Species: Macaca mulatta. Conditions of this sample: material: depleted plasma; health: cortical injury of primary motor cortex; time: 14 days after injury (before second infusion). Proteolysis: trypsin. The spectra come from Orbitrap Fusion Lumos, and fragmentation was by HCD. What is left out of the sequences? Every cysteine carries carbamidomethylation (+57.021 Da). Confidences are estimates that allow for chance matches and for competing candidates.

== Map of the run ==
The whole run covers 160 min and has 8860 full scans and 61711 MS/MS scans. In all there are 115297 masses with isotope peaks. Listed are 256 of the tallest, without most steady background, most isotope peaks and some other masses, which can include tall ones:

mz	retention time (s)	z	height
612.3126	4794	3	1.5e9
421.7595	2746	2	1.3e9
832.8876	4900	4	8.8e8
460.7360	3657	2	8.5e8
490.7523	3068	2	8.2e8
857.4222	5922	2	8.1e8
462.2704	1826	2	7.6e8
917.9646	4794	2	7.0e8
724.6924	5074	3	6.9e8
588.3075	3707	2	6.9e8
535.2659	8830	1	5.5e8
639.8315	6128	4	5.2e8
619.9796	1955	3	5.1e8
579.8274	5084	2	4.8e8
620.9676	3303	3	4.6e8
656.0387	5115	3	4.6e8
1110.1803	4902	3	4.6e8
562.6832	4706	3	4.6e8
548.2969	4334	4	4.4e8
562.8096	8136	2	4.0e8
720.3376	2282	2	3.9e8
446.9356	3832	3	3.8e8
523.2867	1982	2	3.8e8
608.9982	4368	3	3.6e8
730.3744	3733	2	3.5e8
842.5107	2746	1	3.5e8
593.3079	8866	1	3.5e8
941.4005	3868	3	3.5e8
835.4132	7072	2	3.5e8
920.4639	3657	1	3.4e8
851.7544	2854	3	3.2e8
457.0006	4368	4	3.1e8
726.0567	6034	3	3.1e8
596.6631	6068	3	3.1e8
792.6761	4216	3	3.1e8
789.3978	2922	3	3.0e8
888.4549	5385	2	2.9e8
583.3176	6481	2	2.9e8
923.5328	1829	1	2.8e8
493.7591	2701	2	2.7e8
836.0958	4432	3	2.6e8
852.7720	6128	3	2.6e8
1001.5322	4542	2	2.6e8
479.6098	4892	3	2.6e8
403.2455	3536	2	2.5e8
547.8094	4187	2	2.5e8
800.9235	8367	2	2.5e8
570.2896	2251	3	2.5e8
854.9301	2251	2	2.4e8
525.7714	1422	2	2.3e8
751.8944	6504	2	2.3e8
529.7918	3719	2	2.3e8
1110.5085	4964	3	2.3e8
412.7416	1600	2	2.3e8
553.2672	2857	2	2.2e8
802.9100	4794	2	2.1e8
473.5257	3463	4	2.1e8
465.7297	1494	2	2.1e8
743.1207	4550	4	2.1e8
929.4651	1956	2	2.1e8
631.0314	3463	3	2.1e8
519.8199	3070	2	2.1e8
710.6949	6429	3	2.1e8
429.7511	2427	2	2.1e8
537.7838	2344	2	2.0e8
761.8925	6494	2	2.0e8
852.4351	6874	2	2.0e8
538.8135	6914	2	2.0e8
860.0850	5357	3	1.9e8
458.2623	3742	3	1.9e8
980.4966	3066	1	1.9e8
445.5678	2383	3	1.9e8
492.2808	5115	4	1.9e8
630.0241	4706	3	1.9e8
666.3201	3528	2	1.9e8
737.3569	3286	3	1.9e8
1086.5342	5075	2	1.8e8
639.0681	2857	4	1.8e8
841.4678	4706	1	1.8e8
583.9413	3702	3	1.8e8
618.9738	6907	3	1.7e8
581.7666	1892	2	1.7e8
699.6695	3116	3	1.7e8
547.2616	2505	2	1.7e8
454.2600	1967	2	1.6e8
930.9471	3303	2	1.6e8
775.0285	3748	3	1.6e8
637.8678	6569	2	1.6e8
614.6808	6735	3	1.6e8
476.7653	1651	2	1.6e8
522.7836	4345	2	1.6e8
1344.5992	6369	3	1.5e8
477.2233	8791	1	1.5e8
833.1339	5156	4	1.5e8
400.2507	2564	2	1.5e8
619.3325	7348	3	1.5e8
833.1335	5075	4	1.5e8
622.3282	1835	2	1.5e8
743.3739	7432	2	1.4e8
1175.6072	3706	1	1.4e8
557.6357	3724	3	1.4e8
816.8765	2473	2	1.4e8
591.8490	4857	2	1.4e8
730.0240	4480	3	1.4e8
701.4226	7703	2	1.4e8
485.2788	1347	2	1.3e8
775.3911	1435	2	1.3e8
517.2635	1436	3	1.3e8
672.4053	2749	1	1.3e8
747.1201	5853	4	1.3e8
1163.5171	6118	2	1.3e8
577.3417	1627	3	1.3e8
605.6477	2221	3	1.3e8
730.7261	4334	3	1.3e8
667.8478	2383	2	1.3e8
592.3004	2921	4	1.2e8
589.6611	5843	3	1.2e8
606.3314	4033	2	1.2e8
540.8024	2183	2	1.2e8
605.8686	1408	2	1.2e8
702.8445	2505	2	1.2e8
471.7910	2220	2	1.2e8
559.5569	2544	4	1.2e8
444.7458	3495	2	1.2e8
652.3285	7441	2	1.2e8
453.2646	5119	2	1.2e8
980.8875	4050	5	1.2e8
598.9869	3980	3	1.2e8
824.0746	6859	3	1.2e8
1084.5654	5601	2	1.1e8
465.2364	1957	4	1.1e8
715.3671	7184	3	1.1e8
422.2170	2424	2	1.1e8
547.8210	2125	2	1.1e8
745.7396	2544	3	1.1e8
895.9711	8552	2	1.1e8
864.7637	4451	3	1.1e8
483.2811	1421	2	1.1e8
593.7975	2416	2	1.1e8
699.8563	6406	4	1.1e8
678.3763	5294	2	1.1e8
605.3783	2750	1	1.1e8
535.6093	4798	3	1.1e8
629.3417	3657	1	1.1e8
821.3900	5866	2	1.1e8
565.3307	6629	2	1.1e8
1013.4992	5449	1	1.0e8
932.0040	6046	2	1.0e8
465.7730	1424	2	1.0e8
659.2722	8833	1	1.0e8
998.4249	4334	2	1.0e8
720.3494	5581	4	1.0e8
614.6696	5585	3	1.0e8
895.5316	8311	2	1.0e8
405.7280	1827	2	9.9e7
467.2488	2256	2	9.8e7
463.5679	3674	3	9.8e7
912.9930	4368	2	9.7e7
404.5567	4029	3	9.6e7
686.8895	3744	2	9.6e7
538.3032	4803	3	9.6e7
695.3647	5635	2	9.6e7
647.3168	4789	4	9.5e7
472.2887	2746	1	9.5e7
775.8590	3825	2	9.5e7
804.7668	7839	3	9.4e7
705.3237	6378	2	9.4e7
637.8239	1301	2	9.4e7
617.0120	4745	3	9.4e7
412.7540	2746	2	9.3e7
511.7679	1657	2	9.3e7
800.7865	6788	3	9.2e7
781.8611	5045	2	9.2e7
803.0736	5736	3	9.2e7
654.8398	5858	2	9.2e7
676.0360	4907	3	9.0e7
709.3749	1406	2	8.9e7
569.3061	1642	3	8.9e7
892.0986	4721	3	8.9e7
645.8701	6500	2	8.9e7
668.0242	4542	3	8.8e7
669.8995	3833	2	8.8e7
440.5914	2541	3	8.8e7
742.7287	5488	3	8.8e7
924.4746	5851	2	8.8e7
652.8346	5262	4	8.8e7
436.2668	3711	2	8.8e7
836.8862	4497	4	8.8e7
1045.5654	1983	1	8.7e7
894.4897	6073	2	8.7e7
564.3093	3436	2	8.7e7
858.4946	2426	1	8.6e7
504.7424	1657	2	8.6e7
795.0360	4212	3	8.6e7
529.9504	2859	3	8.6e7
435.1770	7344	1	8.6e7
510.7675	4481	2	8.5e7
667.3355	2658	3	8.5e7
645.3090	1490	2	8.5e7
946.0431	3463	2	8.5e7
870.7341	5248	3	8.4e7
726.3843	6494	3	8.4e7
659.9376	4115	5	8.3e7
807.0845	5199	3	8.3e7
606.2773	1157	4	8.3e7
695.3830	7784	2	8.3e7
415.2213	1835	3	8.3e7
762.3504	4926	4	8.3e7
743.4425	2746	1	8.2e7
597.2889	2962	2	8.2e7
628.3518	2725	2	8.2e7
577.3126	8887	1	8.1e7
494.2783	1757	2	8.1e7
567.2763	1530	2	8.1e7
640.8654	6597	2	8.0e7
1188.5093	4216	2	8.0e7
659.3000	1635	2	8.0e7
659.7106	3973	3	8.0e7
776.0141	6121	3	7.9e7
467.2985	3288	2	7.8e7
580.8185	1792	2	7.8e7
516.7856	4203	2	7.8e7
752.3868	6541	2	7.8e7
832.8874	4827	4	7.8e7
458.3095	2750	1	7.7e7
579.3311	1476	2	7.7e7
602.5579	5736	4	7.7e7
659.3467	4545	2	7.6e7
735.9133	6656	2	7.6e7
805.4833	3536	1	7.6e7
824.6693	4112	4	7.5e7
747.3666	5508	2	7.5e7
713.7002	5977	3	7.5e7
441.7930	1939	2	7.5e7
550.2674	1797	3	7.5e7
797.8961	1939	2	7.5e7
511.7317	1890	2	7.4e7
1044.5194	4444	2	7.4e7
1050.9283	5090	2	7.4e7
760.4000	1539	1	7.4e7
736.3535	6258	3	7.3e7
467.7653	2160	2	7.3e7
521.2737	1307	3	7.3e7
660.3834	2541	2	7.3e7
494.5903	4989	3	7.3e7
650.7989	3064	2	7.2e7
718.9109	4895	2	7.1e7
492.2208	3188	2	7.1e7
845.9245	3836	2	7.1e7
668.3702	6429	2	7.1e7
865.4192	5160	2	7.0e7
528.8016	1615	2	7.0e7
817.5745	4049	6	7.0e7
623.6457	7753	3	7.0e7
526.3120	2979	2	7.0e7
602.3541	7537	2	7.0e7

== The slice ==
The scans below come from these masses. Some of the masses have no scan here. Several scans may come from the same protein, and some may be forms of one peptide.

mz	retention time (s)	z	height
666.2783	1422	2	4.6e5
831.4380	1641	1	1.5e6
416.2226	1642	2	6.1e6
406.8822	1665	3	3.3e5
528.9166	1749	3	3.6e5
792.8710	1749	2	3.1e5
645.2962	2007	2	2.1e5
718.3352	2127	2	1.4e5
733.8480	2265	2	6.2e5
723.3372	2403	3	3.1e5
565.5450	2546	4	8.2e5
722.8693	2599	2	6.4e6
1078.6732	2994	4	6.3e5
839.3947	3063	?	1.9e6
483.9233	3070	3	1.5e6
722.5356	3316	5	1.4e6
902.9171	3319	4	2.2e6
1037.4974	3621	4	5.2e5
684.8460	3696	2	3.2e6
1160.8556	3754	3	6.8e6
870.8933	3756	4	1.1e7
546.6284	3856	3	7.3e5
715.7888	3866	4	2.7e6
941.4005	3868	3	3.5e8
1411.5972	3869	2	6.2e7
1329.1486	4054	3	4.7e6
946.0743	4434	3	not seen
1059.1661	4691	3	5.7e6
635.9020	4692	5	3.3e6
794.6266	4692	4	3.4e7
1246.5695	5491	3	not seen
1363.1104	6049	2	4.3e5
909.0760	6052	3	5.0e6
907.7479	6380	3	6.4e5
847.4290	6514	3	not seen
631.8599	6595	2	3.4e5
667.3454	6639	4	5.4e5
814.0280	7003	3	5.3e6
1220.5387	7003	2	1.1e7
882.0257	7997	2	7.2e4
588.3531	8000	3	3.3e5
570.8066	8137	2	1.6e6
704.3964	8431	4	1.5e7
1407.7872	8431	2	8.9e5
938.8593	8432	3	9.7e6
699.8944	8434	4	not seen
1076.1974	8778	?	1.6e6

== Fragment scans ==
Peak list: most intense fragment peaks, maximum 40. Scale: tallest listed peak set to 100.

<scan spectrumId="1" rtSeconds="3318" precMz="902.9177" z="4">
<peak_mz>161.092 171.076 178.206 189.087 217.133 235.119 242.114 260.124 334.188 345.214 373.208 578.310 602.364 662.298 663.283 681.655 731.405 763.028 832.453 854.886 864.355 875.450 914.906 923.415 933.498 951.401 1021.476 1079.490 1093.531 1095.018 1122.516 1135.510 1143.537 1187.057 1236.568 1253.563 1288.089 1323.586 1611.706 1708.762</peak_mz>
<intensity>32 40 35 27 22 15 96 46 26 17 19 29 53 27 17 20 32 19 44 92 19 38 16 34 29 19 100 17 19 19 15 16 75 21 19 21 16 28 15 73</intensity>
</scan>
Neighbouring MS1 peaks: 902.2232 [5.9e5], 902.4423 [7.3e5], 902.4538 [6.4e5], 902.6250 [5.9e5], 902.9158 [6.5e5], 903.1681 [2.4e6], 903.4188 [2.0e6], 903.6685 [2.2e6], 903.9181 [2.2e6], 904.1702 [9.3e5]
Assignments: 602.364 is y5, 731.405 is y6 +E, 832.453 is y7 +T, 933.498 is y8 +T, 1093.531 is y9 +C, 1253.563 is y10 +C, 1611.706 is y14, 1708.762 is y15 +P, 854.886 is y15^2+, 923.415 is y16^2+ +H, 1021.476 is y18^2+ +PV, 1095.018 is y19^2+ +F, 1143.537 is y20^2+ +P, 1187.057 is y21^2+ +S, 1079.490 is y29^3+, 189.087 is b2 +TS, 260.124 is b3 +A, 373.208 is b4 +L, 1122.516 is b11, 1323.586 is b13 +NS, 662.298 is b13^2+, 914.906 is y16-NH3^2+, 171.076 is b2-H2O, 242.114 is b3-H2O, 161.092 is a2, 345.214 is a4, 235.119 is int. HP, 334.188 is int. PVH, 578.310 is int. PFPVH
Hits:
1. TSALSAKSCESNSPFPVHPGTAECCTTEGLERK	0.99

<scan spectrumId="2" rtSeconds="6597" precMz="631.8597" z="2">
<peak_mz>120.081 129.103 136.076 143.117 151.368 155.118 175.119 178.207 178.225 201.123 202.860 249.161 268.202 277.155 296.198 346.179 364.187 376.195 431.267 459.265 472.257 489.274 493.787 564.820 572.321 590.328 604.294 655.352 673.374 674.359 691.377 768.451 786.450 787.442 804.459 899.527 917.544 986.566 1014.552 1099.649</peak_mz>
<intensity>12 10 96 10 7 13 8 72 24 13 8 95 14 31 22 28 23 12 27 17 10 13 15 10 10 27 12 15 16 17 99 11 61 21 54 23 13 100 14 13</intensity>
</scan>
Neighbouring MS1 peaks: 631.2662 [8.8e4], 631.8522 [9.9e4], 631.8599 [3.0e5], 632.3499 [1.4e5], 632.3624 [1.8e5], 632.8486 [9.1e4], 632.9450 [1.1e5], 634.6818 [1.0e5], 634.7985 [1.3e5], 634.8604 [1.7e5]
Assignments: 175.119 is y1 +R, 376.195 is y3 +SN, 489.274 is y4 +L, 590.328 is y5 +T, 786.450 is y7 +LT[Dehydrated], 899.527 is y8 +L, 986.566 is y9 +S, 493.787 is y9^2+, 1099.649 is y10 +L, 277.155 is b2 +YL, 364.187 is b3 +S, 472.257 is y4-NH3, 572.321 is y5-H2O, 655.352 is y6-H2O, 346.179 is b3-H2O, 459.265 is b4-H2O, 249.161 is a2, 201.123 is int. LS, 136.076 is Y immonium
Hits:
1. YLSLLT[Dehydrated]TLSNR	0.40
2. YLS[Dehydrated]LLTTLSNR	0.25
3. YLSLLTT[Dehydrated]LSNR	0.10
Localization is not certain.

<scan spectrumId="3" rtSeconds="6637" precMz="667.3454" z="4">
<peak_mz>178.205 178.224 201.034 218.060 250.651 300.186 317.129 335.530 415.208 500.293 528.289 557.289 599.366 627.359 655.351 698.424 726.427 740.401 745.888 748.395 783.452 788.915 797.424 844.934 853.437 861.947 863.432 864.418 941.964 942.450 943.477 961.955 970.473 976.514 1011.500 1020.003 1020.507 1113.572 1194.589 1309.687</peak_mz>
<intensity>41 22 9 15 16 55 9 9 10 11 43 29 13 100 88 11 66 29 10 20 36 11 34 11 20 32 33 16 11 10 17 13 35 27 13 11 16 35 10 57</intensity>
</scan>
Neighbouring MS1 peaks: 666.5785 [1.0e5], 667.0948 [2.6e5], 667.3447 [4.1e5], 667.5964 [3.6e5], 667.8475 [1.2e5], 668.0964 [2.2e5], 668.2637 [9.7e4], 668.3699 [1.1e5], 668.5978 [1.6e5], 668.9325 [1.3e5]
Assignments: 748.395 is y6, 863.432 is y7 +D, 976.514 is y8 +L, 1113.572 is y9 +H, 557.289 is y9^2+, 1309.687 is y11 +PV, 655.351 is y11^2+, 740.401 is y13^2+ +GL, 797.424 is y14^2+ +N, 861.947 is y15^2+ +E, 941.964 is y16^2+ +C, 970.473 is y17^2+ +G, 1020.003 is y18^2+ +V, 415.208 is b4, 528.289 is b5 +I, 627.359 is b6 +V, 726.427 is b7 +V, 783.452 is b8 +G, 943.477 is b9 +C, 788.915 is y14-NH3^2+, 853.437 is y15-NH3^2+, 961.955 is y17-NH3^2+, 1011.500 is y18-NH3^2+, 500.293 is a5, 599.366 is a6, 218.060 is int. GC, 317.129 is int. VGC, 1020.507 is y18^2+ M+1
Hits:
1. GSRNIVVGCENGLPVHLDESIFRP with an M+1 precursor	0.99

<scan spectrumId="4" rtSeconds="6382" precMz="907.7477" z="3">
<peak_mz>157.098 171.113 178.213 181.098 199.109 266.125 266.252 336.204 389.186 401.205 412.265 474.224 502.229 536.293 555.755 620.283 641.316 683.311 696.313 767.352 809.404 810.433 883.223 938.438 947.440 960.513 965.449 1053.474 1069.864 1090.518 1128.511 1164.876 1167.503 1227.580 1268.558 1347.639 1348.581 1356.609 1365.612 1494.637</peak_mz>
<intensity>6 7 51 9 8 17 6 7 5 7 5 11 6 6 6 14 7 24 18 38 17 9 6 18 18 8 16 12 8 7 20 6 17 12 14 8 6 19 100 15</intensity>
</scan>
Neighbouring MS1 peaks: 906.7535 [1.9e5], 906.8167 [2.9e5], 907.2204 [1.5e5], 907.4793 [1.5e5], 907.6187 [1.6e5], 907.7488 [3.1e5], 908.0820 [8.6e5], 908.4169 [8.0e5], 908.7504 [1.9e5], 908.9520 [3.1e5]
Assignments: 336.204 is y2 +FR[Methyl], 536.293 is y4 +EA, 696.313 is y5 +C, 809.404 is y6 +I, 938.438 is y7 +E, 1053.474 is y8 +D, 1167.503 is y9 +N, 1268.558 is y10 +T, 1365.612 is y11 +P, 683.311 is y11^2+, 1494.637 is y12 +E, 266.125 is b2 +HQ, 620.283 is b5 +PQE, 767.352 is b6 +F, 965.449 is b8 +PT, 1128.511 is b9 +Y, 1227.580 is b10 +V, 1356.609 is b11 +E, 1348.581 is y11-NH3, 947.440 is b8-H2O, 474.224 is b8-H2O^2+, 555.755 is b9-H2O^2+, 171.113 is int. PT-CO, 181.098 is int. PT-H2O, 199.109 is int. PT, 502.229 is int. PQEF
Hits:
1. HQPQEFPTYVEPTNDEICEAFR[Methyl]	0.70
2. HQPQEFPTYVEPTNDEICE[Methyl]AFR	0.15
Localization is not certain.

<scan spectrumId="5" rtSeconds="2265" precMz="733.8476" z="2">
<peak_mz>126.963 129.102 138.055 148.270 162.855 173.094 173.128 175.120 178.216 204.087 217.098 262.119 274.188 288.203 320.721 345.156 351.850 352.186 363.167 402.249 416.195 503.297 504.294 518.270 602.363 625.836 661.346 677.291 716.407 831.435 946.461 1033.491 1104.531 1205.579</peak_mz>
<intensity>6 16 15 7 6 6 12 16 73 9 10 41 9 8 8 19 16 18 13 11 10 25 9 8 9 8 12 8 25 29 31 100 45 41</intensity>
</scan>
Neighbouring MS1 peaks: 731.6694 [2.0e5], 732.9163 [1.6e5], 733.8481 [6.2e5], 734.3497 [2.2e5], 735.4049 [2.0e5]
Assignments: 175.120 is y1 +R, 274.188 is y2 +V, 402.249 is y3 +Q, 503.297 is y4 +T, 602.363 is y5 +V, 716.407 is y6 +N, 831.435 is y7 +D, 946.461 is y8 +D, 1033.491 is y9 +S, 1104.531 is y10 +A, 1205.579 is y11 +T, 262.119 is b2 +FN, 363.167 is b3 +T, 345.156 is b3-H2O, 416.195 is b4-H2O, 173.094 is int. TA
Hits:
1. FNTASDDNVTQVR	0.99

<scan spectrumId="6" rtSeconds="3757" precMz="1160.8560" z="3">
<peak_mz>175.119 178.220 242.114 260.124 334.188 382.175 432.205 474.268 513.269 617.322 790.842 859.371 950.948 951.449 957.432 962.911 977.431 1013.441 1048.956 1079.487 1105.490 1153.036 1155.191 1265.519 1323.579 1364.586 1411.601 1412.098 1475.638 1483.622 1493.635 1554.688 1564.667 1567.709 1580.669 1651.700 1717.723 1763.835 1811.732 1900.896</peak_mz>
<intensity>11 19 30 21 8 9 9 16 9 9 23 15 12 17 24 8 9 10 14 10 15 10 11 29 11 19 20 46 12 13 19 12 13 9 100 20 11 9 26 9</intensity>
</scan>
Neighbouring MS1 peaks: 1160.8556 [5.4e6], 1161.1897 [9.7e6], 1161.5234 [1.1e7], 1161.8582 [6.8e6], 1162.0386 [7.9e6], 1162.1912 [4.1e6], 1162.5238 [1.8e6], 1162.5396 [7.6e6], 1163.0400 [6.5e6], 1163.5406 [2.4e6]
Against scan 1, this peptide measures about 128.10 Da lighter. Recurring here: that scan's b3 and b13. Shifted by that mass, divided by the ion's charge: scan 1's y5 to 474.268 (y4 here), y14 to 1483.622 (y13 here), y15 to 1580.669 (y14 here), y15^2+ to 790.842 (y14^2+ here), y16^2+ to 859.371 (y15^2+ here).
Assignments: 175.119 is y1 +R, 474.268 is y4 +GLE, 1483.622 is y13, 1580.669 is y14 +P, 790.842 is y14^2+, 1717.723 is y15 +H, 859.371 is y15^2+, 957.432 is y17^2+ +PV, 1079.487 is y19^2+ +PF, 1411.601 is y25^2+, 1475.638 is y26^2+ +K, 1554.688 is y28^2+ +SA, 260.124 is b3 +TSA, 1323.579 is b13, 1567.709 is b15 +PF, 1763.835 is b17 +PV, 1900.896 is b18 +H, 950.948 is b18^2+, 242.114 is b3-H2O, 513.269 is b6-H2O, 1105.490 is b11-NH3, 1155.191 is precursor-NH3^3+, 334.188 is int. PVH, 951.449 is b18^2+ M+1, 1412.098 is y25^2+ M+1
Hits:
1. TSALSAKSCESNSPFPVHPGTAECCTTEGLER	0.90

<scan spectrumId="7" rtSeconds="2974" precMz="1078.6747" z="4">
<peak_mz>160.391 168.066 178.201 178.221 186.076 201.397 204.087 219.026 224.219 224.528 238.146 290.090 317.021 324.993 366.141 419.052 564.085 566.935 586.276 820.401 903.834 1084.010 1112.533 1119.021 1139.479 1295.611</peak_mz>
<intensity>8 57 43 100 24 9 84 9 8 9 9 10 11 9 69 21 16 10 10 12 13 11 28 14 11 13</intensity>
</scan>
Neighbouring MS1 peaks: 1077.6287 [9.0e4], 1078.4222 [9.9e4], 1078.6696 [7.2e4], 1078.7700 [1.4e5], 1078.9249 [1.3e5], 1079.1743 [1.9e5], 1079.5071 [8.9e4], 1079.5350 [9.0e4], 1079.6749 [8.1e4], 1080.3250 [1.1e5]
Assignments: none made
Hits: no peptide assigned

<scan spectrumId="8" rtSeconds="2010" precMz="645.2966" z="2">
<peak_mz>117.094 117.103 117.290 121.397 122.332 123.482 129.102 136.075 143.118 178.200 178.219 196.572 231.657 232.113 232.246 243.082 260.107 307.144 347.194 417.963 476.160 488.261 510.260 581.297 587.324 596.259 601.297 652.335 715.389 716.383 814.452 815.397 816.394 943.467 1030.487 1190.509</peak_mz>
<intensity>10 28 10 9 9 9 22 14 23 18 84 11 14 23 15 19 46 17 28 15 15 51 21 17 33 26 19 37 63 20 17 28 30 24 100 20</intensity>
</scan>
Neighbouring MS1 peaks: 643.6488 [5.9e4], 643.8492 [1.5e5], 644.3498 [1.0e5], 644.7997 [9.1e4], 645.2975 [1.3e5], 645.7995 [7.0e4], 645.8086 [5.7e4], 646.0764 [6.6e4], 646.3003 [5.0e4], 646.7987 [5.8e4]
Assignments: 347.194 is y3 +GE[Methyl]K, 510.260 is y4 +Y, 581.297 is y5 +A, 652.335 is y6 +A, 815.397 is y7 +Y, 943.467 is y8 +Q, 1030.487 is y9 +S, 1190.509 is y10 +C, 260.107 is b2 +VC, 129.102 is y1-H2O, 232.113 is a2, 136.075 is Y immonium
Hits:
1. VCSQYAAYGE[Methyl]K	0.80
2. VCSQYAAYGEK[Methyl]	0.05
Localization is not certain.

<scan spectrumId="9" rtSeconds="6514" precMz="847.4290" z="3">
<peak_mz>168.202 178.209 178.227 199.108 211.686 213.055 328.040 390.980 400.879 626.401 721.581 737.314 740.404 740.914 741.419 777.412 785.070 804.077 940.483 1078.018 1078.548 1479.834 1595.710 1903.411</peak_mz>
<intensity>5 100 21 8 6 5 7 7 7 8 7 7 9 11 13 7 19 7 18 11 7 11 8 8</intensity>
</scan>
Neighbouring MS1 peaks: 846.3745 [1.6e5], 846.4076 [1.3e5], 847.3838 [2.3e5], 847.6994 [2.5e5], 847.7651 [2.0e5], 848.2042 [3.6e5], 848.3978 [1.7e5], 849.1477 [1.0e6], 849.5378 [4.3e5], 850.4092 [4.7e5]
Assignments: none made
Hits: unidentified

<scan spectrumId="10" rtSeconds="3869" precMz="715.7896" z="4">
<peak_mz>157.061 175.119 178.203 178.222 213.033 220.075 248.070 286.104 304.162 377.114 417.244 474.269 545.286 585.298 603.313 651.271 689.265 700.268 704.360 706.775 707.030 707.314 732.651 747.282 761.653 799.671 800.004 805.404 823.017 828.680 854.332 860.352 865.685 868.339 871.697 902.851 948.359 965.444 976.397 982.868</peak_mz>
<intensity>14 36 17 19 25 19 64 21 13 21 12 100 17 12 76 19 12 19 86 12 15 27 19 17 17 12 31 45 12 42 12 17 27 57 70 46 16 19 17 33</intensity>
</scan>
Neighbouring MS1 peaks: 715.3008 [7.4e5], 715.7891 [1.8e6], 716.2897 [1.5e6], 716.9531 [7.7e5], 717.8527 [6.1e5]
Assignments: 175.119 is y1 +R, 304.162 is y2 +E, 417.244 is y3 +L, 474.269 is y4 +G, 603.313 is y5 +E, 704.360 is y6 +T, 805.404 is y7 +T, 965.444 is y8 +C, 976.397 is y17^2+, 651.271 is y17^3+, 732.651 is y19^3+ +PF, 761.653 is y20^3+ +S, 799.671 is y21^3+ +N, 828.680 is y22^3+ +S, 871.697 is y23^3+ +E, 248.070 is b2 +SC, 377.114 is b3 +E, 868.339 is b16^2+, 948.359 is b17^2+ +C, 585.298 is y5-H2O, 220.075 is a2, 800.004 is y21^3+ M+1
Hits:
1. SCESNSPFPVHPGTAECCTTEGLER plus a calcium ion in place of two protons (+37.947 Da), site not determined	0.90

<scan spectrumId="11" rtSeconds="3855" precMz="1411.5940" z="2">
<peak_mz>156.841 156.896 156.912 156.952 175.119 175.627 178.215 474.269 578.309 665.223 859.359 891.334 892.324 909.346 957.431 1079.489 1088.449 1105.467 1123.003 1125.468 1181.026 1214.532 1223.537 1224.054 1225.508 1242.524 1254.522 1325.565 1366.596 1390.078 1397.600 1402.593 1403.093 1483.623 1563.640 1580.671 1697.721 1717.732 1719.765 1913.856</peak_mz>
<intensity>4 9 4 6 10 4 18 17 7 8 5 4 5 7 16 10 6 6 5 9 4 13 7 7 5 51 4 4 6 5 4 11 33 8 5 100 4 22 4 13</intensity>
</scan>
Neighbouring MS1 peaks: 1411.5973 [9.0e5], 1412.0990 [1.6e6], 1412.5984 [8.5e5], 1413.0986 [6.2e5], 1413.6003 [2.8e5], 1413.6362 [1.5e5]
Relative to scan 10, this peptide measures about 37.96 Da lighter. The peaks in common include that scan's y1 and y4. Moved by the same mass, divided by the ion's charge: that scan's y17^2+ to 957.431.
Assignments: 175.119 is y1 +R, 474.269 is y4 +GLE, 1125.468 is y9, 1254.522 is y10 +E, 1325.565 is y11 +A, 1483.623 is y13 +GT, 1580.671 is y14 +P, 1717.732 is y15 +H, 859.359 is y15^2+, 1913.856 is y17 +PV, 957.431 is y17^2+, 1079.489 is y19^2+ +PF, 1123.003 is y20^2+ +S, 1223.537 is y22^2+ +SN, 665.223 is b6, 909.346 is b8 +PF, 1105.467 is b10 +PV, 1242.524 is b11 +H, 1697.721 is b16, 1563.640 is y14-NH3, 1214.532 is y22-H2O^2+, 891.334 is b8-H2O, 892.324 is b8-NH3, 1088.449 is b10-NH3, 1225.508 is b11-NH3, 1402.593 is precursor-H2O^2+, 1403.093 is precursor-NH3^2+, 578.309 is int. PFPVH
Hits:
1. SCESNSPFPVHPGTAECCTTEGLER	0.99

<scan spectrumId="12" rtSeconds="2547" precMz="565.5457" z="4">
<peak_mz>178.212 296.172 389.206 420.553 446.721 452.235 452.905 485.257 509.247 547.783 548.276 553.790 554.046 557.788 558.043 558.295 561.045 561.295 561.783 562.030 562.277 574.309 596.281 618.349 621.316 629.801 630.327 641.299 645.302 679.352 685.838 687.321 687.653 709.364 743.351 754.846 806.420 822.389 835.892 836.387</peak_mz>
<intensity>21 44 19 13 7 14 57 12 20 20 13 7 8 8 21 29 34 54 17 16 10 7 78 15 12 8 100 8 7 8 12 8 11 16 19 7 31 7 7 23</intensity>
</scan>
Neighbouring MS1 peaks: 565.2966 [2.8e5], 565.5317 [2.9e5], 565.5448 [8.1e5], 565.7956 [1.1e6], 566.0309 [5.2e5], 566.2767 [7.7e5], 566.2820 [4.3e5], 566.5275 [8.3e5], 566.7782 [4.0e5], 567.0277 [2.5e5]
Assignments: none made
Hits: no peptide assigned

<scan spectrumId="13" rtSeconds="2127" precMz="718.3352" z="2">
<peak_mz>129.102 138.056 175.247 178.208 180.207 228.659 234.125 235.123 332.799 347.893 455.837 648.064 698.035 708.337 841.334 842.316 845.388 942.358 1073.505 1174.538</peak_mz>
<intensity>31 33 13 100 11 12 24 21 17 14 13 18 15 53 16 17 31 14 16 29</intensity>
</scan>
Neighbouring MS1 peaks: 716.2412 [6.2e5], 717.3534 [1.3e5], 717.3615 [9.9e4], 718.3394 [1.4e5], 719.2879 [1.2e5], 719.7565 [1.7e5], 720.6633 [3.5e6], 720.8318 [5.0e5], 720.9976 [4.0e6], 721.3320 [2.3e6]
Assignments: 708.337 is y6, 845.388 is y7 +H, 1073.505 is y9 +EV, 1174.538 is b10, 234.125 is a2
Hits:
1. NFTEVHPEYGSR	0.90

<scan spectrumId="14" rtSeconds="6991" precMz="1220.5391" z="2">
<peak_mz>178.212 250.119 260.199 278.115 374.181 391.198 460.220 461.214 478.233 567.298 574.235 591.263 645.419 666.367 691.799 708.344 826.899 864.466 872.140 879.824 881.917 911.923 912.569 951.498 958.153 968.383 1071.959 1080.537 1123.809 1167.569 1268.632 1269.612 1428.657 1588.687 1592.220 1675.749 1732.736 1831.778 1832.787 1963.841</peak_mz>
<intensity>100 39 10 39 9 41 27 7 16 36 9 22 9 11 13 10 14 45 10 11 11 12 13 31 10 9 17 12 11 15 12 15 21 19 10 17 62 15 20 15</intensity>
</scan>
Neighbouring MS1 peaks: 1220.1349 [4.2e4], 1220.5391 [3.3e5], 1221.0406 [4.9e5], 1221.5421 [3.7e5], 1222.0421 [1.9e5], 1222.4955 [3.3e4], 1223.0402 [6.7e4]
Assignments: 260.199 is y2 +LK, 567.298 is y4 +CF, 666.367 is y5 +V, 864.466 is y7 +PT, 951.498 is y8 +S, 1080.537 is y9 +E, 1167.569 is y10 +S, 1268.632 is y11 +T, 1428.657 is y12 +C, 1588.687 is y13 +C, 1732.736 is y15 +GS, 278.115 is b2 +NY, 391.198 is b3 +L, 478.233 is b4 +S, 708.344 is b6 +MV, 460.220 is b4-H2O, 591.263 is b5-H2O, 250.119 is a2
Hits:
1. NYLSMVGSCCTSESPTVCFLK	0.99

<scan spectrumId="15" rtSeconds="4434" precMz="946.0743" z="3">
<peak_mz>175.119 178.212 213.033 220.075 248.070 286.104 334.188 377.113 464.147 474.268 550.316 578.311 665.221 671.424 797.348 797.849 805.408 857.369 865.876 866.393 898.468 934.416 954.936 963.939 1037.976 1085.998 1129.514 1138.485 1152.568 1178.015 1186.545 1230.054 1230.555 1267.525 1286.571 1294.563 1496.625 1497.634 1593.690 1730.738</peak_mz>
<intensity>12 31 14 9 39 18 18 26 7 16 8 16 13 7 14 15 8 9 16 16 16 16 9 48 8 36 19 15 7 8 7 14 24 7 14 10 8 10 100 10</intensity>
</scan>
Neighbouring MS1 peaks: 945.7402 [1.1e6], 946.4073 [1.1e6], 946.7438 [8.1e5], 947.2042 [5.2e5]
Assignments: 175.119 is y1 +R, 474.268 is y4 +GLE, 805.408 is y7 +TTE, 797.849 is y14^2+, 1037.976 is y18^2+, 1230.555 is y22^2+, 248.070 is b2 +SC, 377.113 is b3 +E, 464.147 is b4 +S, 665.221 is b6 +NS, 1497.634 is b14, 857.369 is y15-H2O^2+, 1178.015 is y21-H2O^2+, 1286.571 is y23-NH3^2+, 220.075 is a2, 334.188 is int. PVH, 578.311 is int. PFPVH
Hits:
1. SCESNSPFPVHPGTAE[Methyl]CCTTEGLER	0.35

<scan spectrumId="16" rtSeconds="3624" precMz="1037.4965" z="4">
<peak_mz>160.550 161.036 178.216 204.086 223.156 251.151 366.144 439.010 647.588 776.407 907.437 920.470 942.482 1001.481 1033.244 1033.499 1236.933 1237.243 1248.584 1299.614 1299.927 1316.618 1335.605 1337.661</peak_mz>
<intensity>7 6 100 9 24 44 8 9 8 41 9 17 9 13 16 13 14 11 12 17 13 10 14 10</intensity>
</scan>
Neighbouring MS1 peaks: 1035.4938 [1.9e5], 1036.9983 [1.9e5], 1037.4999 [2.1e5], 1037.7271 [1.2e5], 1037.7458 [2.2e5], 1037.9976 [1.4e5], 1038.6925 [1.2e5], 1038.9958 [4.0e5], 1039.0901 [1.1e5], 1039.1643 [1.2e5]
Assignments: 776.407 is y7, 920.470 is y9 +GS, 1335.605 is y13, 1316.618 is y24^2+, 251.151 is b2 +HL, 1248.584 is b34^3+, 223.156 is a2
Hits:
1. HLTSPCKDINTFVHGNRHHITAICGDENGSPYGGNLR with an M+2 precursor	0.50

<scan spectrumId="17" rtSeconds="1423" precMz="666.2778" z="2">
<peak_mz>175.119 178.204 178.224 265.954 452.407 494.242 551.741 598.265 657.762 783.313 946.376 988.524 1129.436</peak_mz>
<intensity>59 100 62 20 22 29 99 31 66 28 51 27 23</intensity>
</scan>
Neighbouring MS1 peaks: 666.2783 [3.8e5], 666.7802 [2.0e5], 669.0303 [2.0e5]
Assignments: 175.119 is y1 +R, 494.242 is y4 +STM, 783.313 is y6 +CE, 946.376 is y7 +Y, 551.741 is y8^2+ +R, 657.762 is precursor-NH3^2+
Hits:
1. NDRYCESTMR	0.99

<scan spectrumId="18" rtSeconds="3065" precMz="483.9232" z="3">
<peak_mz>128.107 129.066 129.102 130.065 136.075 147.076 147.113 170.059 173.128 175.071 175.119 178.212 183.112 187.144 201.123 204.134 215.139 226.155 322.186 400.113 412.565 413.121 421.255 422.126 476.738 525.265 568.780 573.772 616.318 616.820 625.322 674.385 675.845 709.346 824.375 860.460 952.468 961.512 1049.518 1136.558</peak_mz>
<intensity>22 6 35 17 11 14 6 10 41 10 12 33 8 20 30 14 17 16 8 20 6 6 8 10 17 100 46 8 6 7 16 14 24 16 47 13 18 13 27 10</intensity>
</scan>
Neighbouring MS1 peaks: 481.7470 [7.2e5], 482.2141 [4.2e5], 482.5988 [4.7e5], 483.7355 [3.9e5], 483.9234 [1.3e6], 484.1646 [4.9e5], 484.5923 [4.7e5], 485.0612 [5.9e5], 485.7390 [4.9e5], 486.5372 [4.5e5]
Assignments: 147.113 is y1 +K, 1049.518 is y10, 525.265 is y10^2+, 625.322 is y12^2+ +VT, 675.845 is y13^2+ +T, 201.123 is b2 +VT, 129.102 is y1-H2O, 616.318 is y12-H2O^2+, 183.112 is b2-H2O, 173.128 is a2, 616.820 is y12-H2O^2+ M+1
Hits:
1. VTVTGFRPGGAMEK	0.85

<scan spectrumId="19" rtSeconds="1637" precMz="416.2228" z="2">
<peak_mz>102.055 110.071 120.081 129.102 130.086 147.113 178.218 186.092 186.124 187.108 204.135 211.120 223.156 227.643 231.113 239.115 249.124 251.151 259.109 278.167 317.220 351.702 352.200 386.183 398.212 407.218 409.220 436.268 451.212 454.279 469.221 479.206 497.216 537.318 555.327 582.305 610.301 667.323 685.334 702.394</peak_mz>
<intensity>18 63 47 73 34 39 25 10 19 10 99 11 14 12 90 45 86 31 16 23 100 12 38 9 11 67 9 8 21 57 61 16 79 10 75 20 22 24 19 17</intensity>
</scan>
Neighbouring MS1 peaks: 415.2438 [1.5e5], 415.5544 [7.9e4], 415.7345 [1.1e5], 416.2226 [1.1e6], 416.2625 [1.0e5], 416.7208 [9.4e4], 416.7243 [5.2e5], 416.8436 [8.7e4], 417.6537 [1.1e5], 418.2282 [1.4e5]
Assignments: 147.113 is y1 +K, 204.135 is y2 +G, 317.220 is y3 +L, 454.279 is y4 +H, 227.643 is y4^2+, 555.327 is y5 +T, 278.167 is y5^2+, 702.394 is y6 +F, 351.702 is y6^2+, 685.334 is b6, 129.102 is y1-H2O, 130.086 is y1-NH3, 186.124 is y2-H2O, 187.108 is y2-NH3, 436.268 is y4-H2O, 537.318 is y5-H2O, 259.109 is b2-H2O, 497.216 is b4-H2O, 610.301 is b5-H2O, 667.323 is b6-H2O, 102.055 is a1, 249.124 is a2, 407.218 is precursor-H2O^2+, 211.120 is int. TH-CO, 223.156 is int. HL-CO, 239.115 is int. TH, 251.151 is int. HL, 352.200 is int. THL, 386.183 is int. FTH, 409.220 is int. THLG, 110.071 is H immonium, 120.081 is F immonium
Hits:
1. EFTHLGK	0.99

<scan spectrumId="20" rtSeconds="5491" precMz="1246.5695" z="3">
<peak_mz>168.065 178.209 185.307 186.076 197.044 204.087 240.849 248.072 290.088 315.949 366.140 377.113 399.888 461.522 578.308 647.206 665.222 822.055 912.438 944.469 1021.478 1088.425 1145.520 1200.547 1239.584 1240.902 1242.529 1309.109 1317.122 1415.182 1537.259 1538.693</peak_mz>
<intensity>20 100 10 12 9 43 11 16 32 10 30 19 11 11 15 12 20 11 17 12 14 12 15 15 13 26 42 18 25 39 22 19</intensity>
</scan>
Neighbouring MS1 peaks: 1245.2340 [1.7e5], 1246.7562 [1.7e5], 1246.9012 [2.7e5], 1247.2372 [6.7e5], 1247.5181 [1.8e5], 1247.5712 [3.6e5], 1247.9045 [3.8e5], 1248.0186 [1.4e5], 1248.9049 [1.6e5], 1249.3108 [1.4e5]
Relative to scan 11, this peptide measures about 915.51 Da heavier. Recurring here: that scan's b6 and b11. Shifted by that mass, divided by the ion's charge: scan 11's y15^2+ to 1317.122 (y23^2+ here), y17^2+ to 1415.182 (y25^2+ here), y19^2+ to 1537.259 (y27^2+ here).
Assignments: 1317.122 is y23^2+, 1415.182 is y25^2+ +PV, 1537.259 is y27^2+ +PF, 248.072 is b2 +SC, 377.113 is b3 +E, 665.222 is b6 +SNS, 1242.529 is b11, 1239.584 is y22-H2O^2+, 647.206 is b6-H2O, 1088.425 is b10-NH3, 1240.902 is precursor-NH3^3+, 578.308 is int. PFPVH
Hits:
1. SCESNSPFPVHPGTAECCTTEGLERKLCMAALK	0.60

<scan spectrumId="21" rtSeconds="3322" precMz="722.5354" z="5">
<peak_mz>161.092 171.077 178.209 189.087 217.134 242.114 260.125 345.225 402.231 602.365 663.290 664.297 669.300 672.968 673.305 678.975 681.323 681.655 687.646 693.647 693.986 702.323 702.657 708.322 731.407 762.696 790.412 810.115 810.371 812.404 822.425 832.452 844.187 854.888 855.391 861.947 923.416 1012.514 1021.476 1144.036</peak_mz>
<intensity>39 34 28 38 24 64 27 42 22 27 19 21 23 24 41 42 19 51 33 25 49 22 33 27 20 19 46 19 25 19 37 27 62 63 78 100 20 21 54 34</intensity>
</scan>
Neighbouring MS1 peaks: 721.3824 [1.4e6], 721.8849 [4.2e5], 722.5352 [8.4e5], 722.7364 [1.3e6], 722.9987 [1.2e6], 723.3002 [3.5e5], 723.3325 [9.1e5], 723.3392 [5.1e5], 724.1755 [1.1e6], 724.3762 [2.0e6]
Same neutral mass as scan 1, in a different charge state and at about the same time. The peaks in common include scan 1's b2, b3, y5, y6, y7, y15^2+, y16^2+ and y18^2+.
Assignments: 602.365 is y5, 731.407 is y6 +E, 832.452 is y7 +T, 854.888 is y15^2+, 923.416 is y16^2+ +H, 1021.476 is y18^2+ +PV, 681.323 is y18^3+, 762.696 is y20^3+ +PF, 702.323 is y32^5+, 189.087 is b2 +TS, 260.125 is b3 +A, 171.077 is b2-H2O, 242.114 is b3-H2O, 161.092 is a2, 855.391 is y15^2+ M+1
Hits:
1. TSALSAKSCESNSPFPVHPGTAECCTTEGLERK	0.90

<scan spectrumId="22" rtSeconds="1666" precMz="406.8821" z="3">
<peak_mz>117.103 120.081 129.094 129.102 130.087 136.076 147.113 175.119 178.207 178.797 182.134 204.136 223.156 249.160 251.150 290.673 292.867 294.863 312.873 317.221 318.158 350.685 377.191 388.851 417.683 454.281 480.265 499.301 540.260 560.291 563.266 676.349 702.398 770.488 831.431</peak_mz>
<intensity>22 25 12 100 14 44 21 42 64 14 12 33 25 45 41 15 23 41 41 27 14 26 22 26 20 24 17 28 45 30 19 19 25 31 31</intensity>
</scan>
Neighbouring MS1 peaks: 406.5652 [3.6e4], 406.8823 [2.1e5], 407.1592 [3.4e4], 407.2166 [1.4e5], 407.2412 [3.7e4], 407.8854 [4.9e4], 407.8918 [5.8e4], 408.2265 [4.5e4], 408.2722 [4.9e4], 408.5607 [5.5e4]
Relative to scan 19, this peptide measures about 387.19 Da heavier. Recurring here: that scan's y1, y2, y3, y4 and y6.
Assignments: 147.113 is y1 +K, 204.136 is y2 +G, 317.221 is y3 +L, 454.281 is y4 +H, 702.398 is y6 +FT, 831.431 is y7 +E, 480.265 is y8^2+ +K, 560.291 is y9^2+ +C, 129.102 is y1-H2O, 130.087 is y1-NH3, 120.081 is F immonium
Hits:
1. VCKEFTHLGK	0.99

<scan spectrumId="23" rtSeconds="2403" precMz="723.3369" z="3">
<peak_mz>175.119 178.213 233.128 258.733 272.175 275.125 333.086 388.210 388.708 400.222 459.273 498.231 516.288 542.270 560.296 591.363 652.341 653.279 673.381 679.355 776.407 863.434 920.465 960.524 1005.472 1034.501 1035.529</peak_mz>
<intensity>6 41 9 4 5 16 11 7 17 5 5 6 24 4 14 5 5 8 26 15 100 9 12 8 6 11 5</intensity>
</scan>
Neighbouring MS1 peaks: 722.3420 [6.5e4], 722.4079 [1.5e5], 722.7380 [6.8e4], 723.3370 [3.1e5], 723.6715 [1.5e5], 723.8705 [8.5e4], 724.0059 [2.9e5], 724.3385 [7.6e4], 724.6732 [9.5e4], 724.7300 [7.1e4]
Assignments: 175.119 is y1 +R, 459.273 is y4 +GNL, 516.288 is y5 +G, 679.355 is y6 +Y, 776.407 is y7 +P, 388.708 is y7^2+, 863.434 is y8 +S, 920.465 is y9 +G, 1034.501 is y10 +N, 275.125 is b2 +HH, 388.210 is b3 +I, 560.296 is b5 +TA, 673.381 is b6 +I, 1005.472 is b9 +CGD, 653.279 is b12^2+ +ENG, 333.086 is int. CGD
Hits:
1. HHITAICGDENGSPYGGNLR	0.99

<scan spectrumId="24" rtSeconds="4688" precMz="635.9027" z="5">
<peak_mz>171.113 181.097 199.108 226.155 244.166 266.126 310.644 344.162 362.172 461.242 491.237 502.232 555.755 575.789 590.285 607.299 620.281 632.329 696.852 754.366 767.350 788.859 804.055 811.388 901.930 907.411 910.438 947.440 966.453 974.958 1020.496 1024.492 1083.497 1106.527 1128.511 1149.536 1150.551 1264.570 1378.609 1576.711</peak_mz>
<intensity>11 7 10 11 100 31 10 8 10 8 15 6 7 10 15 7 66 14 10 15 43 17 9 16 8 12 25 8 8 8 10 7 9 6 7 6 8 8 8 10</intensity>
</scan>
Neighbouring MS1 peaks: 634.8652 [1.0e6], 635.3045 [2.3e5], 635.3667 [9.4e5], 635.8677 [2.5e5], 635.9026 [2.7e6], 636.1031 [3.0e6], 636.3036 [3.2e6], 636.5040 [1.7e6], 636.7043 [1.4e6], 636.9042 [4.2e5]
Assignments: 244.166 is y2 +PK, 575.789 is y9^2+, 632.329 is y10^2+ +I, 696.852 is y11^2+ +E, 754.366 is y12^2+ +D, 811.388 is y13^2+ +N, 910.438 is y15^2+ +PT, 607.299 is y15^3+, 974.958 is y16^2+ +E, 1024.492 is y17^2+ +V, 266.126 is b2 +HQ, 491.237 is b4 +PQ, 620.281 is b5 +E, 310.644 is b5^2+, 767.350 is b6 +F, 1128.511 is b9 +PTY, 226.155 is y2-H2O, 901.930 is y15-NH3^2+, 966.453 is y16-NH3^2+, 947.440 is b8-H2O, 555.755 is b9-H2O^2+, 171.113 is int. PT-CO, 181.097 is int. PT-H2O, 199.108 is int. PT, 344.162 is int. PTY-H2O, 362.172 is int. PTY, 461.242 is int. PTYV, 502.232 is int. PQEF, 590.285 is int. PTYVE
Hits:
1. HQPQEFPTYVEPTNDEICEAFRKDPK	0.99

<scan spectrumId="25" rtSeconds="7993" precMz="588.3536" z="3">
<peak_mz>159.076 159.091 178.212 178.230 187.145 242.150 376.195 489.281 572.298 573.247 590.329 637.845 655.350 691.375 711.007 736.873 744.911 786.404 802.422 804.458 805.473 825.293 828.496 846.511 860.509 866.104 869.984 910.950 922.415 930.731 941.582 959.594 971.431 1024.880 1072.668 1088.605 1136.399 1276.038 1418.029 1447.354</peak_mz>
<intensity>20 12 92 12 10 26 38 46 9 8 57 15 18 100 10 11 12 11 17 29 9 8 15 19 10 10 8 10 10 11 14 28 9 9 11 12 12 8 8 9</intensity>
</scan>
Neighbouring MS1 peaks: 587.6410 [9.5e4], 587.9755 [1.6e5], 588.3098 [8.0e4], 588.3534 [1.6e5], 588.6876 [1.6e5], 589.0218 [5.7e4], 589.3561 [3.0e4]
Assignments: 376.195 is y3 +SNR, 489.281 is y4 +L, 590.329 is y5 +T, 691.375 is y6 +T, 804.458 is y7 +L, 242.150 is b2 +LQ, 846.511 is b7, 959.594 is b8 +L, 828.496 is b7-H2O, 941.582 is b8-H2O
Hits:
1. LQLKYLSLLTTLSNR	0.99

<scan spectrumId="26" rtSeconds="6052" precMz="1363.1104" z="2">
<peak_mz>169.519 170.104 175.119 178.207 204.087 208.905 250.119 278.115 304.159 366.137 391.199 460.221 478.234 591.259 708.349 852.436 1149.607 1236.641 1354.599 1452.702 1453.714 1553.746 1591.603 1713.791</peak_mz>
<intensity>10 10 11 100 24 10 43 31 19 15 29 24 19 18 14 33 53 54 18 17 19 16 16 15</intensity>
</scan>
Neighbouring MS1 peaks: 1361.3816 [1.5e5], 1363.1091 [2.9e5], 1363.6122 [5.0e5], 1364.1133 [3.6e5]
Relative to scan 14, this peptide measures about 285.14 Da heavier. Shared peaks include scan 14's b2, b3, b4 and b6. Moved by the same mass: scan 14's y4 to 852.436 (y6 here), y7 to 1149.607 (y9 here), y8 to 1236.641 (y10 here), y10 to 1452.702 (y12 here), y11 to 1553.746 (y13 here).
Assignments: 175.119 is y1 +R, 304.159 is y2 +E, 852.436 is y6, 1149.607 is y9 +PTV, 1236.641 is y10 +S, 1452.702 is y12 +SE, 1553.746 is y13 +T, 1713.791 is y14 +C, 278.115 is b2 +NY, 391.199 is b3 +L, 478.234 is b4 +S, 708.349 is b6 +MV, 460.221 is b4-H2O, 591.259 is b5-H2O, 250.119 is a2, 1354.599 is precursor-NH3^2+, 1453.714 is y12 M+1
Hits:
1. NYLSMVGSCCTSESPTVCFLKER	0.99

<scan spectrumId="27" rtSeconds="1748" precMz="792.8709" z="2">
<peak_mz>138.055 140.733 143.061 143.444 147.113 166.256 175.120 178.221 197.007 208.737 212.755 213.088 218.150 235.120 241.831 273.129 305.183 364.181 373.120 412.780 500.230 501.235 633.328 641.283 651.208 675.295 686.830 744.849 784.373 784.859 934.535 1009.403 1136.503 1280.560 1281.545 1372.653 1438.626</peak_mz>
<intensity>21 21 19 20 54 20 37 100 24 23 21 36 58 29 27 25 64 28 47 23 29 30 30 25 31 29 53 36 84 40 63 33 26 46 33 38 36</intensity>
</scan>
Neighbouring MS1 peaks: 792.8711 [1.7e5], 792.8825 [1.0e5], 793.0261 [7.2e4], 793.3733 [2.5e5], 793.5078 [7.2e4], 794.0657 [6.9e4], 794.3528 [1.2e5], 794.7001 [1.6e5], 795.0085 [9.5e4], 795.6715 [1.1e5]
Assignments: 147.113 is y1 +K, 218.150 is y2 +A, 305.183 is y3 +S, 934.535 is y9, 1372.653 is y12 +CYD, 686.830 is y12^2+, 213.088 is b2 +PD, 373.120 is b3 +C, 651.208 is b5 +YD, 1009.403 is b8 +TRT, 1280.560 is b11 +SAL, 1438.626 is b13 +SA, 675.295 is b12-H2O^2+
Hits:
1. PDCYDTRTSALSAK	0.99

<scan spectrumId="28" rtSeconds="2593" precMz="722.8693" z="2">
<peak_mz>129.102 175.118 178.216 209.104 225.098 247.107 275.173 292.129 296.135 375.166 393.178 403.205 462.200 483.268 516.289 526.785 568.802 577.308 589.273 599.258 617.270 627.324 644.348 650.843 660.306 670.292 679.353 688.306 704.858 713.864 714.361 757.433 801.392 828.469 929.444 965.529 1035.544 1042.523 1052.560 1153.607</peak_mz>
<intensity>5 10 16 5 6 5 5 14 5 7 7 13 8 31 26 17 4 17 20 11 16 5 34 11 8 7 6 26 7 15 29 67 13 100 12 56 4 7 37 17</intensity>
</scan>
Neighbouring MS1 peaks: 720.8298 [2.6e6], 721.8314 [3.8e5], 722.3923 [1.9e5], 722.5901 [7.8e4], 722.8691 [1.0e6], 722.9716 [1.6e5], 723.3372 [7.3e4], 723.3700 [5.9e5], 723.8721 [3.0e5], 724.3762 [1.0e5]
Assignments: 175.118 is y1 +R, 403.205 is y3 +NN, 516.289 is y4 +L, 644.348 is y5 +Q, 757.433 is y6 +L, 828.469 is y7 +A, 965.529 is y8 +H, 483.268 is y8^2+, 1052.560 is y9 +S, 526.785 is y9^2+, 1153.607 is y10 +T, 577.308 is y10^2+, 650.843 is y11^2+ +F, 679.353 is y12^2+ +G, 292.129 is b3 +SGF, 393.178 is b4 +T, 617.270 is b6 +SH, 688.306 is b7 +A, 801.392 is b8 +L, 929.444 is b9 +Q, 1042.523 is b10 +L, 627.324 is y5-NH3, 1035.544 is y9-NH3, 375.166 is b4-H2O, 462.200 is b5-H2O, 599.258 is b6-H2O, 670.292 is b7-H2O, 589.273 is a6, 660.306 is a7, 713.864 is precursor-H2O^2+, 714.361 is precursor-NH3^2+, 209.104 is int. HA, 225.098 is int. SH, 296.135 is int. SHA
Hits:
1. SGFTSHALQLNNR	0.75

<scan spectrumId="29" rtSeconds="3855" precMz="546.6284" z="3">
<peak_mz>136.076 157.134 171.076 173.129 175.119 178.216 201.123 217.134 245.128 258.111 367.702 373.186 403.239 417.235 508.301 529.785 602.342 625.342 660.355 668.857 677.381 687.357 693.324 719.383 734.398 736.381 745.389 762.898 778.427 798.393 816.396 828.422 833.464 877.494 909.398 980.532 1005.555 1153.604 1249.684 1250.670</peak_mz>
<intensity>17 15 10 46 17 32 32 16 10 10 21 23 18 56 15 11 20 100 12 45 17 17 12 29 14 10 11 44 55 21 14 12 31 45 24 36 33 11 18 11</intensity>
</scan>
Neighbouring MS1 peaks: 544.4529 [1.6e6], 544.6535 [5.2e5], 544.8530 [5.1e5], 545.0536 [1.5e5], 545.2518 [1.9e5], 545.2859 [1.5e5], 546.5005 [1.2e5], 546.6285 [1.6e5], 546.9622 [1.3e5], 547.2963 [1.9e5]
Assignments: 175.119 is y1 +R, 677.381 is y5, 778.427 is y6 +T, 877.494 is y7 +V, 1005.555 is y8 +Q, 1249.684 is y10 +PF, 625.342 is y10^2+, 668.857 is y11^2+ +S, 719.383 is y12^2+ +T, 762.898 is y13^2+ +S, 201.123 is b2 +IS, 660.355 is y5-NH3, 173.129 is a2, 217.134 is int. PF-CO, 245.128 is int. PF, 373.186 is int. PFQ
Hits:
1. ISTSPFQVTTCKLR	0.99

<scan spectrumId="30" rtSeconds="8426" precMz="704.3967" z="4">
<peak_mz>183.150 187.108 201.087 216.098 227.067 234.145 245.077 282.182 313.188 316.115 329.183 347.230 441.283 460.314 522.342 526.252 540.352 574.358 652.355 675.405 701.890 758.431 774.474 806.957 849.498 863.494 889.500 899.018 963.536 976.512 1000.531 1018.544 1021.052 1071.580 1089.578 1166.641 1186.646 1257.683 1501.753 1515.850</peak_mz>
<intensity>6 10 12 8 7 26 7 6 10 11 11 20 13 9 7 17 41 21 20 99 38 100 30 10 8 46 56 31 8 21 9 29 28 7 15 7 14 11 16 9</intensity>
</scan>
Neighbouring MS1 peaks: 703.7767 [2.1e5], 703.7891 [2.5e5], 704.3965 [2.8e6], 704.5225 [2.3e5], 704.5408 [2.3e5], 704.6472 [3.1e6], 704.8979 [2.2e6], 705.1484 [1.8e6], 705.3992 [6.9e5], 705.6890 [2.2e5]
Assignments: 234.145 is y2 +SK, 347.230 is y3 +L, 460.314 is y4 +I, 574.358 is y5 +N, 675.405 is y6 +T, 774.474 is y7 +V, 889.500 is y8 +D, 1018.544 is y9 +E, 1089.578 is y10 +A, 313.188 is b3 +LAQ, 441.283 is b4 +K, 540.352 is b5 +V, 1166.641 is b11, 652.355 is b12^2+ +H, 701.890 is b13^2+ +V, 1515.850 is b14 +L, 758.431 is b14^2+, 806.957 is b15^2+ +P, 863.494 is b16^2+ +L, 899.018 is b17^2+ +A, 963.536 is b18^2+ +E, 1021.052 is b19^2+ +D, 1000.531 is y9-H2O, 1071.580 is y10-H2O, 522.342 is b5-H2O, 201.087 is int. AE, 216.098 is int. TN, 227.067 is int. ED-H2O, 245.077 is int. ED, 282.182 is int. PLA, 316.115 is int. AED, 329.183 is int. TNI, 526.252 is int. PLAED
Hits:
1. LAQKVPTADLEHVLPLAEDVTNILSK	0.99

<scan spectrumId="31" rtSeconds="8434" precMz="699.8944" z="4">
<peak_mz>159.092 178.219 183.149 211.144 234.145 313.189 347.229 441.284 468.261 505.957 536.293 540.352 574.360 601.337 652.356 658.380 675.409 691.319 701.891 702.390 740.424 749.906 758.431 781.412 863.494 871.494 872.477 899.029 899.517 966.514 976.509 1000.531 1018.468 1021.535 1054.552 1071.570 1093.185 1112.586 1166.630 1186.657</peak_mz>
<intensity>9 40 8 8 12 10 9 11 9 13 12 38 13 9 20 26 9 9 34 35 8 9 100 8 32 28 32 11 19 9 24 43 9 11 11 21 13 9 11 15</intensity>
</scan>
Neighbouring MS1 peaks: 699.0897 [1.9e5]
Compared with scan 30, this peptide measures about 18.01 Da lighter. Recurring here: scan 30's b13^2+, b14^2+, b16^2+, b17^2+, y2, y3, y5 and y6. Shifted by that mass: that scan's y8 to 871.494, y9 to 1000.531, y10 to 1071.570.
Assignments: 234.145 is y2 +SK, 347.229 is y3 +L, 574.360 is y5 +NI, 675.409 is y6 +T, 871.494 is y8 +D[Dehydrated]V, 1000.531 is y9 +E, 1071.570 is y10 +A, 536.293 is y10^2+, 313.189 is b3 +LAQ, 441.284 is b4 +K, 540.352 is b5 +V, 1166.630 is b11, 652.356 is b12^2+ +H, 701.891 is b13^2+ +V, 468.261 is b13^3+, 758.431 is b14^2+ +L, 505.957 is b14^3+, 863.494 is b16^2+ +PL, 899.029 is b17^2+ +A, 658.380 is y6-NH3, 1054.552 is y10-NH3, 1021.535 is y19-NH3^2+, 183.149 is int. LP-CO, 211.144 is int. LP, 702.390 is b13^2+ M+1
Hits:
1. LAQKVPTADLEHVLPLAED[Dehydrated]VTNILSK	0.85

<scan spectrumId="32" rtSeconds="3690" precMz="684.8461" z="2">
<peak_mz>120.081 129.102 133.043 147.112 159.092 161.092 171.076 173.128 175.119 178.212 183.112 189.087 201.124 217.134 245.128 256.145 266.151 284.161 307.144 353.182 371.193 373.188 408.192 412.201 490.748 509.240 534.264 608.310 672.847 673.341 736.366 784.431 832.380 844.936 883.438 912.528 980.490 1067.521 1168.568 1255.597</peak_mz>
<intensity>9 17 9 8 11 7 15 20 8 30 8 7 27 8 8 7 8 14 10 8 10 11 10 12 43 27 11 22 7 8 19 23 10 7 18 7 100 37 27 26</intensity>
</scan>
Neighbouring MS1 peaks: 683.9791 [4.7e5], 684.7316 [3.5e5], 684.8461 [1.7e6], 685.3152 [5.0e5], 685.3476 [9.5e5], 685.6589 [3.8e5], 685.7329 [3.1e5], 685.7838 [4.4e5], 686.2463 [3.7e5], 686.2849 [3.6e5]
Relative to scan 29, this peptide measures about 269.19 Da lighter. The peaks in common include scan 29's b2. Moved by the same mass: scan 29's y5 to 408.192 (y3 here), y6 to 509.240 (y4 here), y7 to 608.310 (y5 here), y8 to 736.366 (y6 here), y10 to 980.490 (y8 here).
Assignments: 147.112 is y1 +K, 307.144 is y2 +C, 408.192 is y3 +T, 509.240 is y4 +T, 608.310 is y5 +V, 736.366 is y6 +Q, 883.438 is y7 +F, 980.490 is y8 +P, 490.748 is y8^2+, 1067.521 is y9 +S, 534.264 is y9^2+, 1168.568 is y10 +T, 1255.597 is y11 +S, 201.124 is b2 +IS, 129.102 is y1-H2O, 183.112 is b2-H2O, 284.161 is b3-H2O, 371.193 is b4-H2O, 173.128 is a2, 161.092 is int. ST-CO, 171.076 is int. ST-H2O, 189.087 is int. ST, 217.134 is int. PF-CO, 245.128 is int. PF, 373.188 is int. PFQ, 120.081 is F immonium, 133.043 is C(cam) immonium
Hits:
1. ISTSPFQVTTCK	0.99

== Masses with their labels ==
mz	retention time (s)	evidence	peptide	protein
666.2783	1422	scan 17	NDRYCESTMR	ANG
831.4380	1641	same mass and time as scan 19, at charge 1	EFTHLGK	Vitamin D-binding protein (G7MT44)
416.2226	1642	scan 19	EFTHLGK	Vitamin D-binding protein (G7MT44)
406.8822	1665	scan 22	VCKEFTHLGK	Vitamin D-binding protein (G7MT44)
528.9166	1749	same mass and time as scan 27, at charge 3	PDCYDTRTSALSAK	Vitamin D-binding protein (G7MT44)
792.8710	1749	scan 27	PDCYDTRTSALSAK	Vitamin D-binding protein (G7MT44)
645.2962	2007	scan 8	VCSQYAAYGE[Methyl]K (site uncertain)	Vitamin D-binding protein (G7MT44)
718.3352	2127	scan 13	NFTEVHPEYGSR	Catalase (A0A8J8Y0E8)
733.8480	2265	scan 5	FNTASDDNVTQVR	Catalase (A0A8J8Y0E8)
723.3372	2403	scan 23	HHITAICGDENGSPYGGNLR	ANG
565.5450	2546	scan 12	not assigned	-
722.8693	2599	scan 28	SGFTSHALQLNNR (uncertain)	-
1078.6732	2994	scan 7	not assigned	-
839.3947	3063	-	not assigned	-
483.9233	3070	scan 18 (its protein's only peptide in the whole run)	VTVTGFRPGGAMEK	PDZ domain-containing protein 2 (G7MV17) (rests on one peptide)
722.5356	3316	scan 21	TSALSAKSCESNSPFPVHPGTAECCTTEGLERK	Vitamin D-binding protein (G7MT44)
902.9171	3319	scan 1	TSALSAKSCESNSPFPVHPGTAECCTTEGLERK	Vitamin D-binding protein (G7MT44)
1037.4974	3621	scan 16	HLTSPCKDINTFVHGNRHHITAICGDENGSPYGGNLR with an M+2 precursor (only a guess)	ANG, if the peptide is right
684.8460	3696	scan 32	ISTSPFQVTTCK	ANG
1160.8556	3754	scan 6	TSALSAKSCESNSPFPVHPGTAECCTTEGLER	Vitamin D-binding protein (G7MT44)
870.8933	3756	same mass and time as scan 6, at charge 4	TSALSAKSCESNSPFPVHPGTAECCTTEGLER	Vitamin D-binding protein (G7MT44)
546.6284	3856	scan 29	ISTSPFQVTTCKLR	ANG
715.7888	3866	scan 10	SCESNSPFPVHPGTAECCTTEGLER plus a calcium ion in place of two protons (+37.947 Da), site not determined	Vitamin D-binding protein (G7MT44)
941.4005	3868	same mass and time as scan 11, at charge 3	SCESNSPFPVHPGTAECCTTEGLER	Vitamin D-binding protein (G7MT44)
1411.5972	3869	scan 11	SCESNSPFPVHPGTAECCTTEGLER	Vitamin D-binding protein (G7MT44)
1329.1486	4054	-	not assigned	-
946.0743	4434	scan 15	SCESNSPFPVHPGTAE[Methyl]CCTTEGLER (only a guess)	Vitamin D-binding protein (G7MT44), if the peptide is right
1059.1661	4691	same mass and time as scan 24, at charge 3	HQPQEFPTYVEPTNDEICEAFRKDPK	Vitamin D-binding protein (G7MT44)
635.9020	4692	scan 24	HQPQEFPTYVEPTNDEICEAFRKDPK	Vitamin D-binding protein (G7MT44)
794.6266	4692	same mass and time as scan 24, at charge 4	HQPQEFPTYVEPTNDEICEAFRKDPK	Vitamin D-binding protein (G7MT44)
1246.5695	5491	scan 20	SCESNSPFPVHPGTAECCTTEGLERKLCMAALK (uncertain)	Vitamin D-binding protein (G7MT44), if the peptide is right
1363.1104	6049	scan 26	NYLSMVGSCCTSESPTVCFLKER	Vitamin D-binding protein (G7MT44)
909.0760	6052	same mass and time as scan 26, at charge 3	NYLSMVGSCCTSESPTVCFLKER	Vitamin D-binding protein (G7MT44)
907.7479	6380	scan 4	HQPQEFPTYVEPTNDEICEAFR[Methyl] (site uncertain)	Vitamin D-binding protein (G7MT44)
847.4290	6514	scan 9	not assigned	-
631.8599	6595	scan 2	YLSLLT[Dehydrated]TLSNR (only a guess)	Vitamin D-binding protein (G7MT44), if the peptide is right
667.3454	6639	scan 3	GSRNIVVGCENGLPVHLDESIFRP with an M+1 precursor	ANG
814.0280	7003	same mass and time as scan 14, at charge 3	NYLSMVGSCCTSESPTVCFLK	Vitamin D-binding protein (G7MT44)
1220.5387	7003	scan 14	NYLSMVGSCCTSESPTVCFLK	Vitamin D-binding protein (G7MT44)
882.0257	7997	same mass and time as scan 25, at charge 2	LQLKYLSLLTTLSNR	Vitamin D-binding protein (G7MT44)
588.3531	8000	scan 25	LQLKYLSLLTTLSNR	Vitamin D-binding protein (G7MT44)
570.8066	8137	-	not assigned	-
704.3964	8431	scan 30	LAQKVPTADLEHVLPLAEDVTNILSK	Vitamin D-binding protein (G7MT44)
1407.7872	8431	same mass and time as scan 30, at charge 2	LAQKVPTADLEHVLPLAEDVTNILSK	Vitamin D-binding protein (G7MT44)
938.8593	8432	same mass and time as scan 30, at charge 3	LAQKVPTADLEHVLPLAEDVTNILSK	Vitamin D-binding protein (G7MT44)
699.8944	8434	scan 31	LAQKVPTADLEHVLPLAED[Dehydrated]VTNILSK	Vitamin D-binding protein (G7MT44)
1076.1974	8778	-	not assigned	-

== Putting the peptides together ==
- Scans 1, 4, 6, 8, 10, 11, 14, 19, 21, 22, 24, 25, 26, 27, 30 and 31: 13 peptides of Vitamin D-binding protein (GC, G7MT44). These scans cover residues 44-53, 97-136, 144-169, 197-245 and 255-280 of its 490 residues. Scans 2, 15 and 20 may belong here too.
- Scans 3, 17, 23, 29 and 32: 5 peptides of Angiogenin (ANG, Q8WN63). These scans cover residues 46-55, 75-108 and 123-146 of its 146 residues. Scan 16 may belong here too.
- Scans 5 and 13: 2 peptides of Catalase (EGK_06360, A0A8J8Y0E8). These scans cover residues 432-444 and 481-492 of its 527 residues.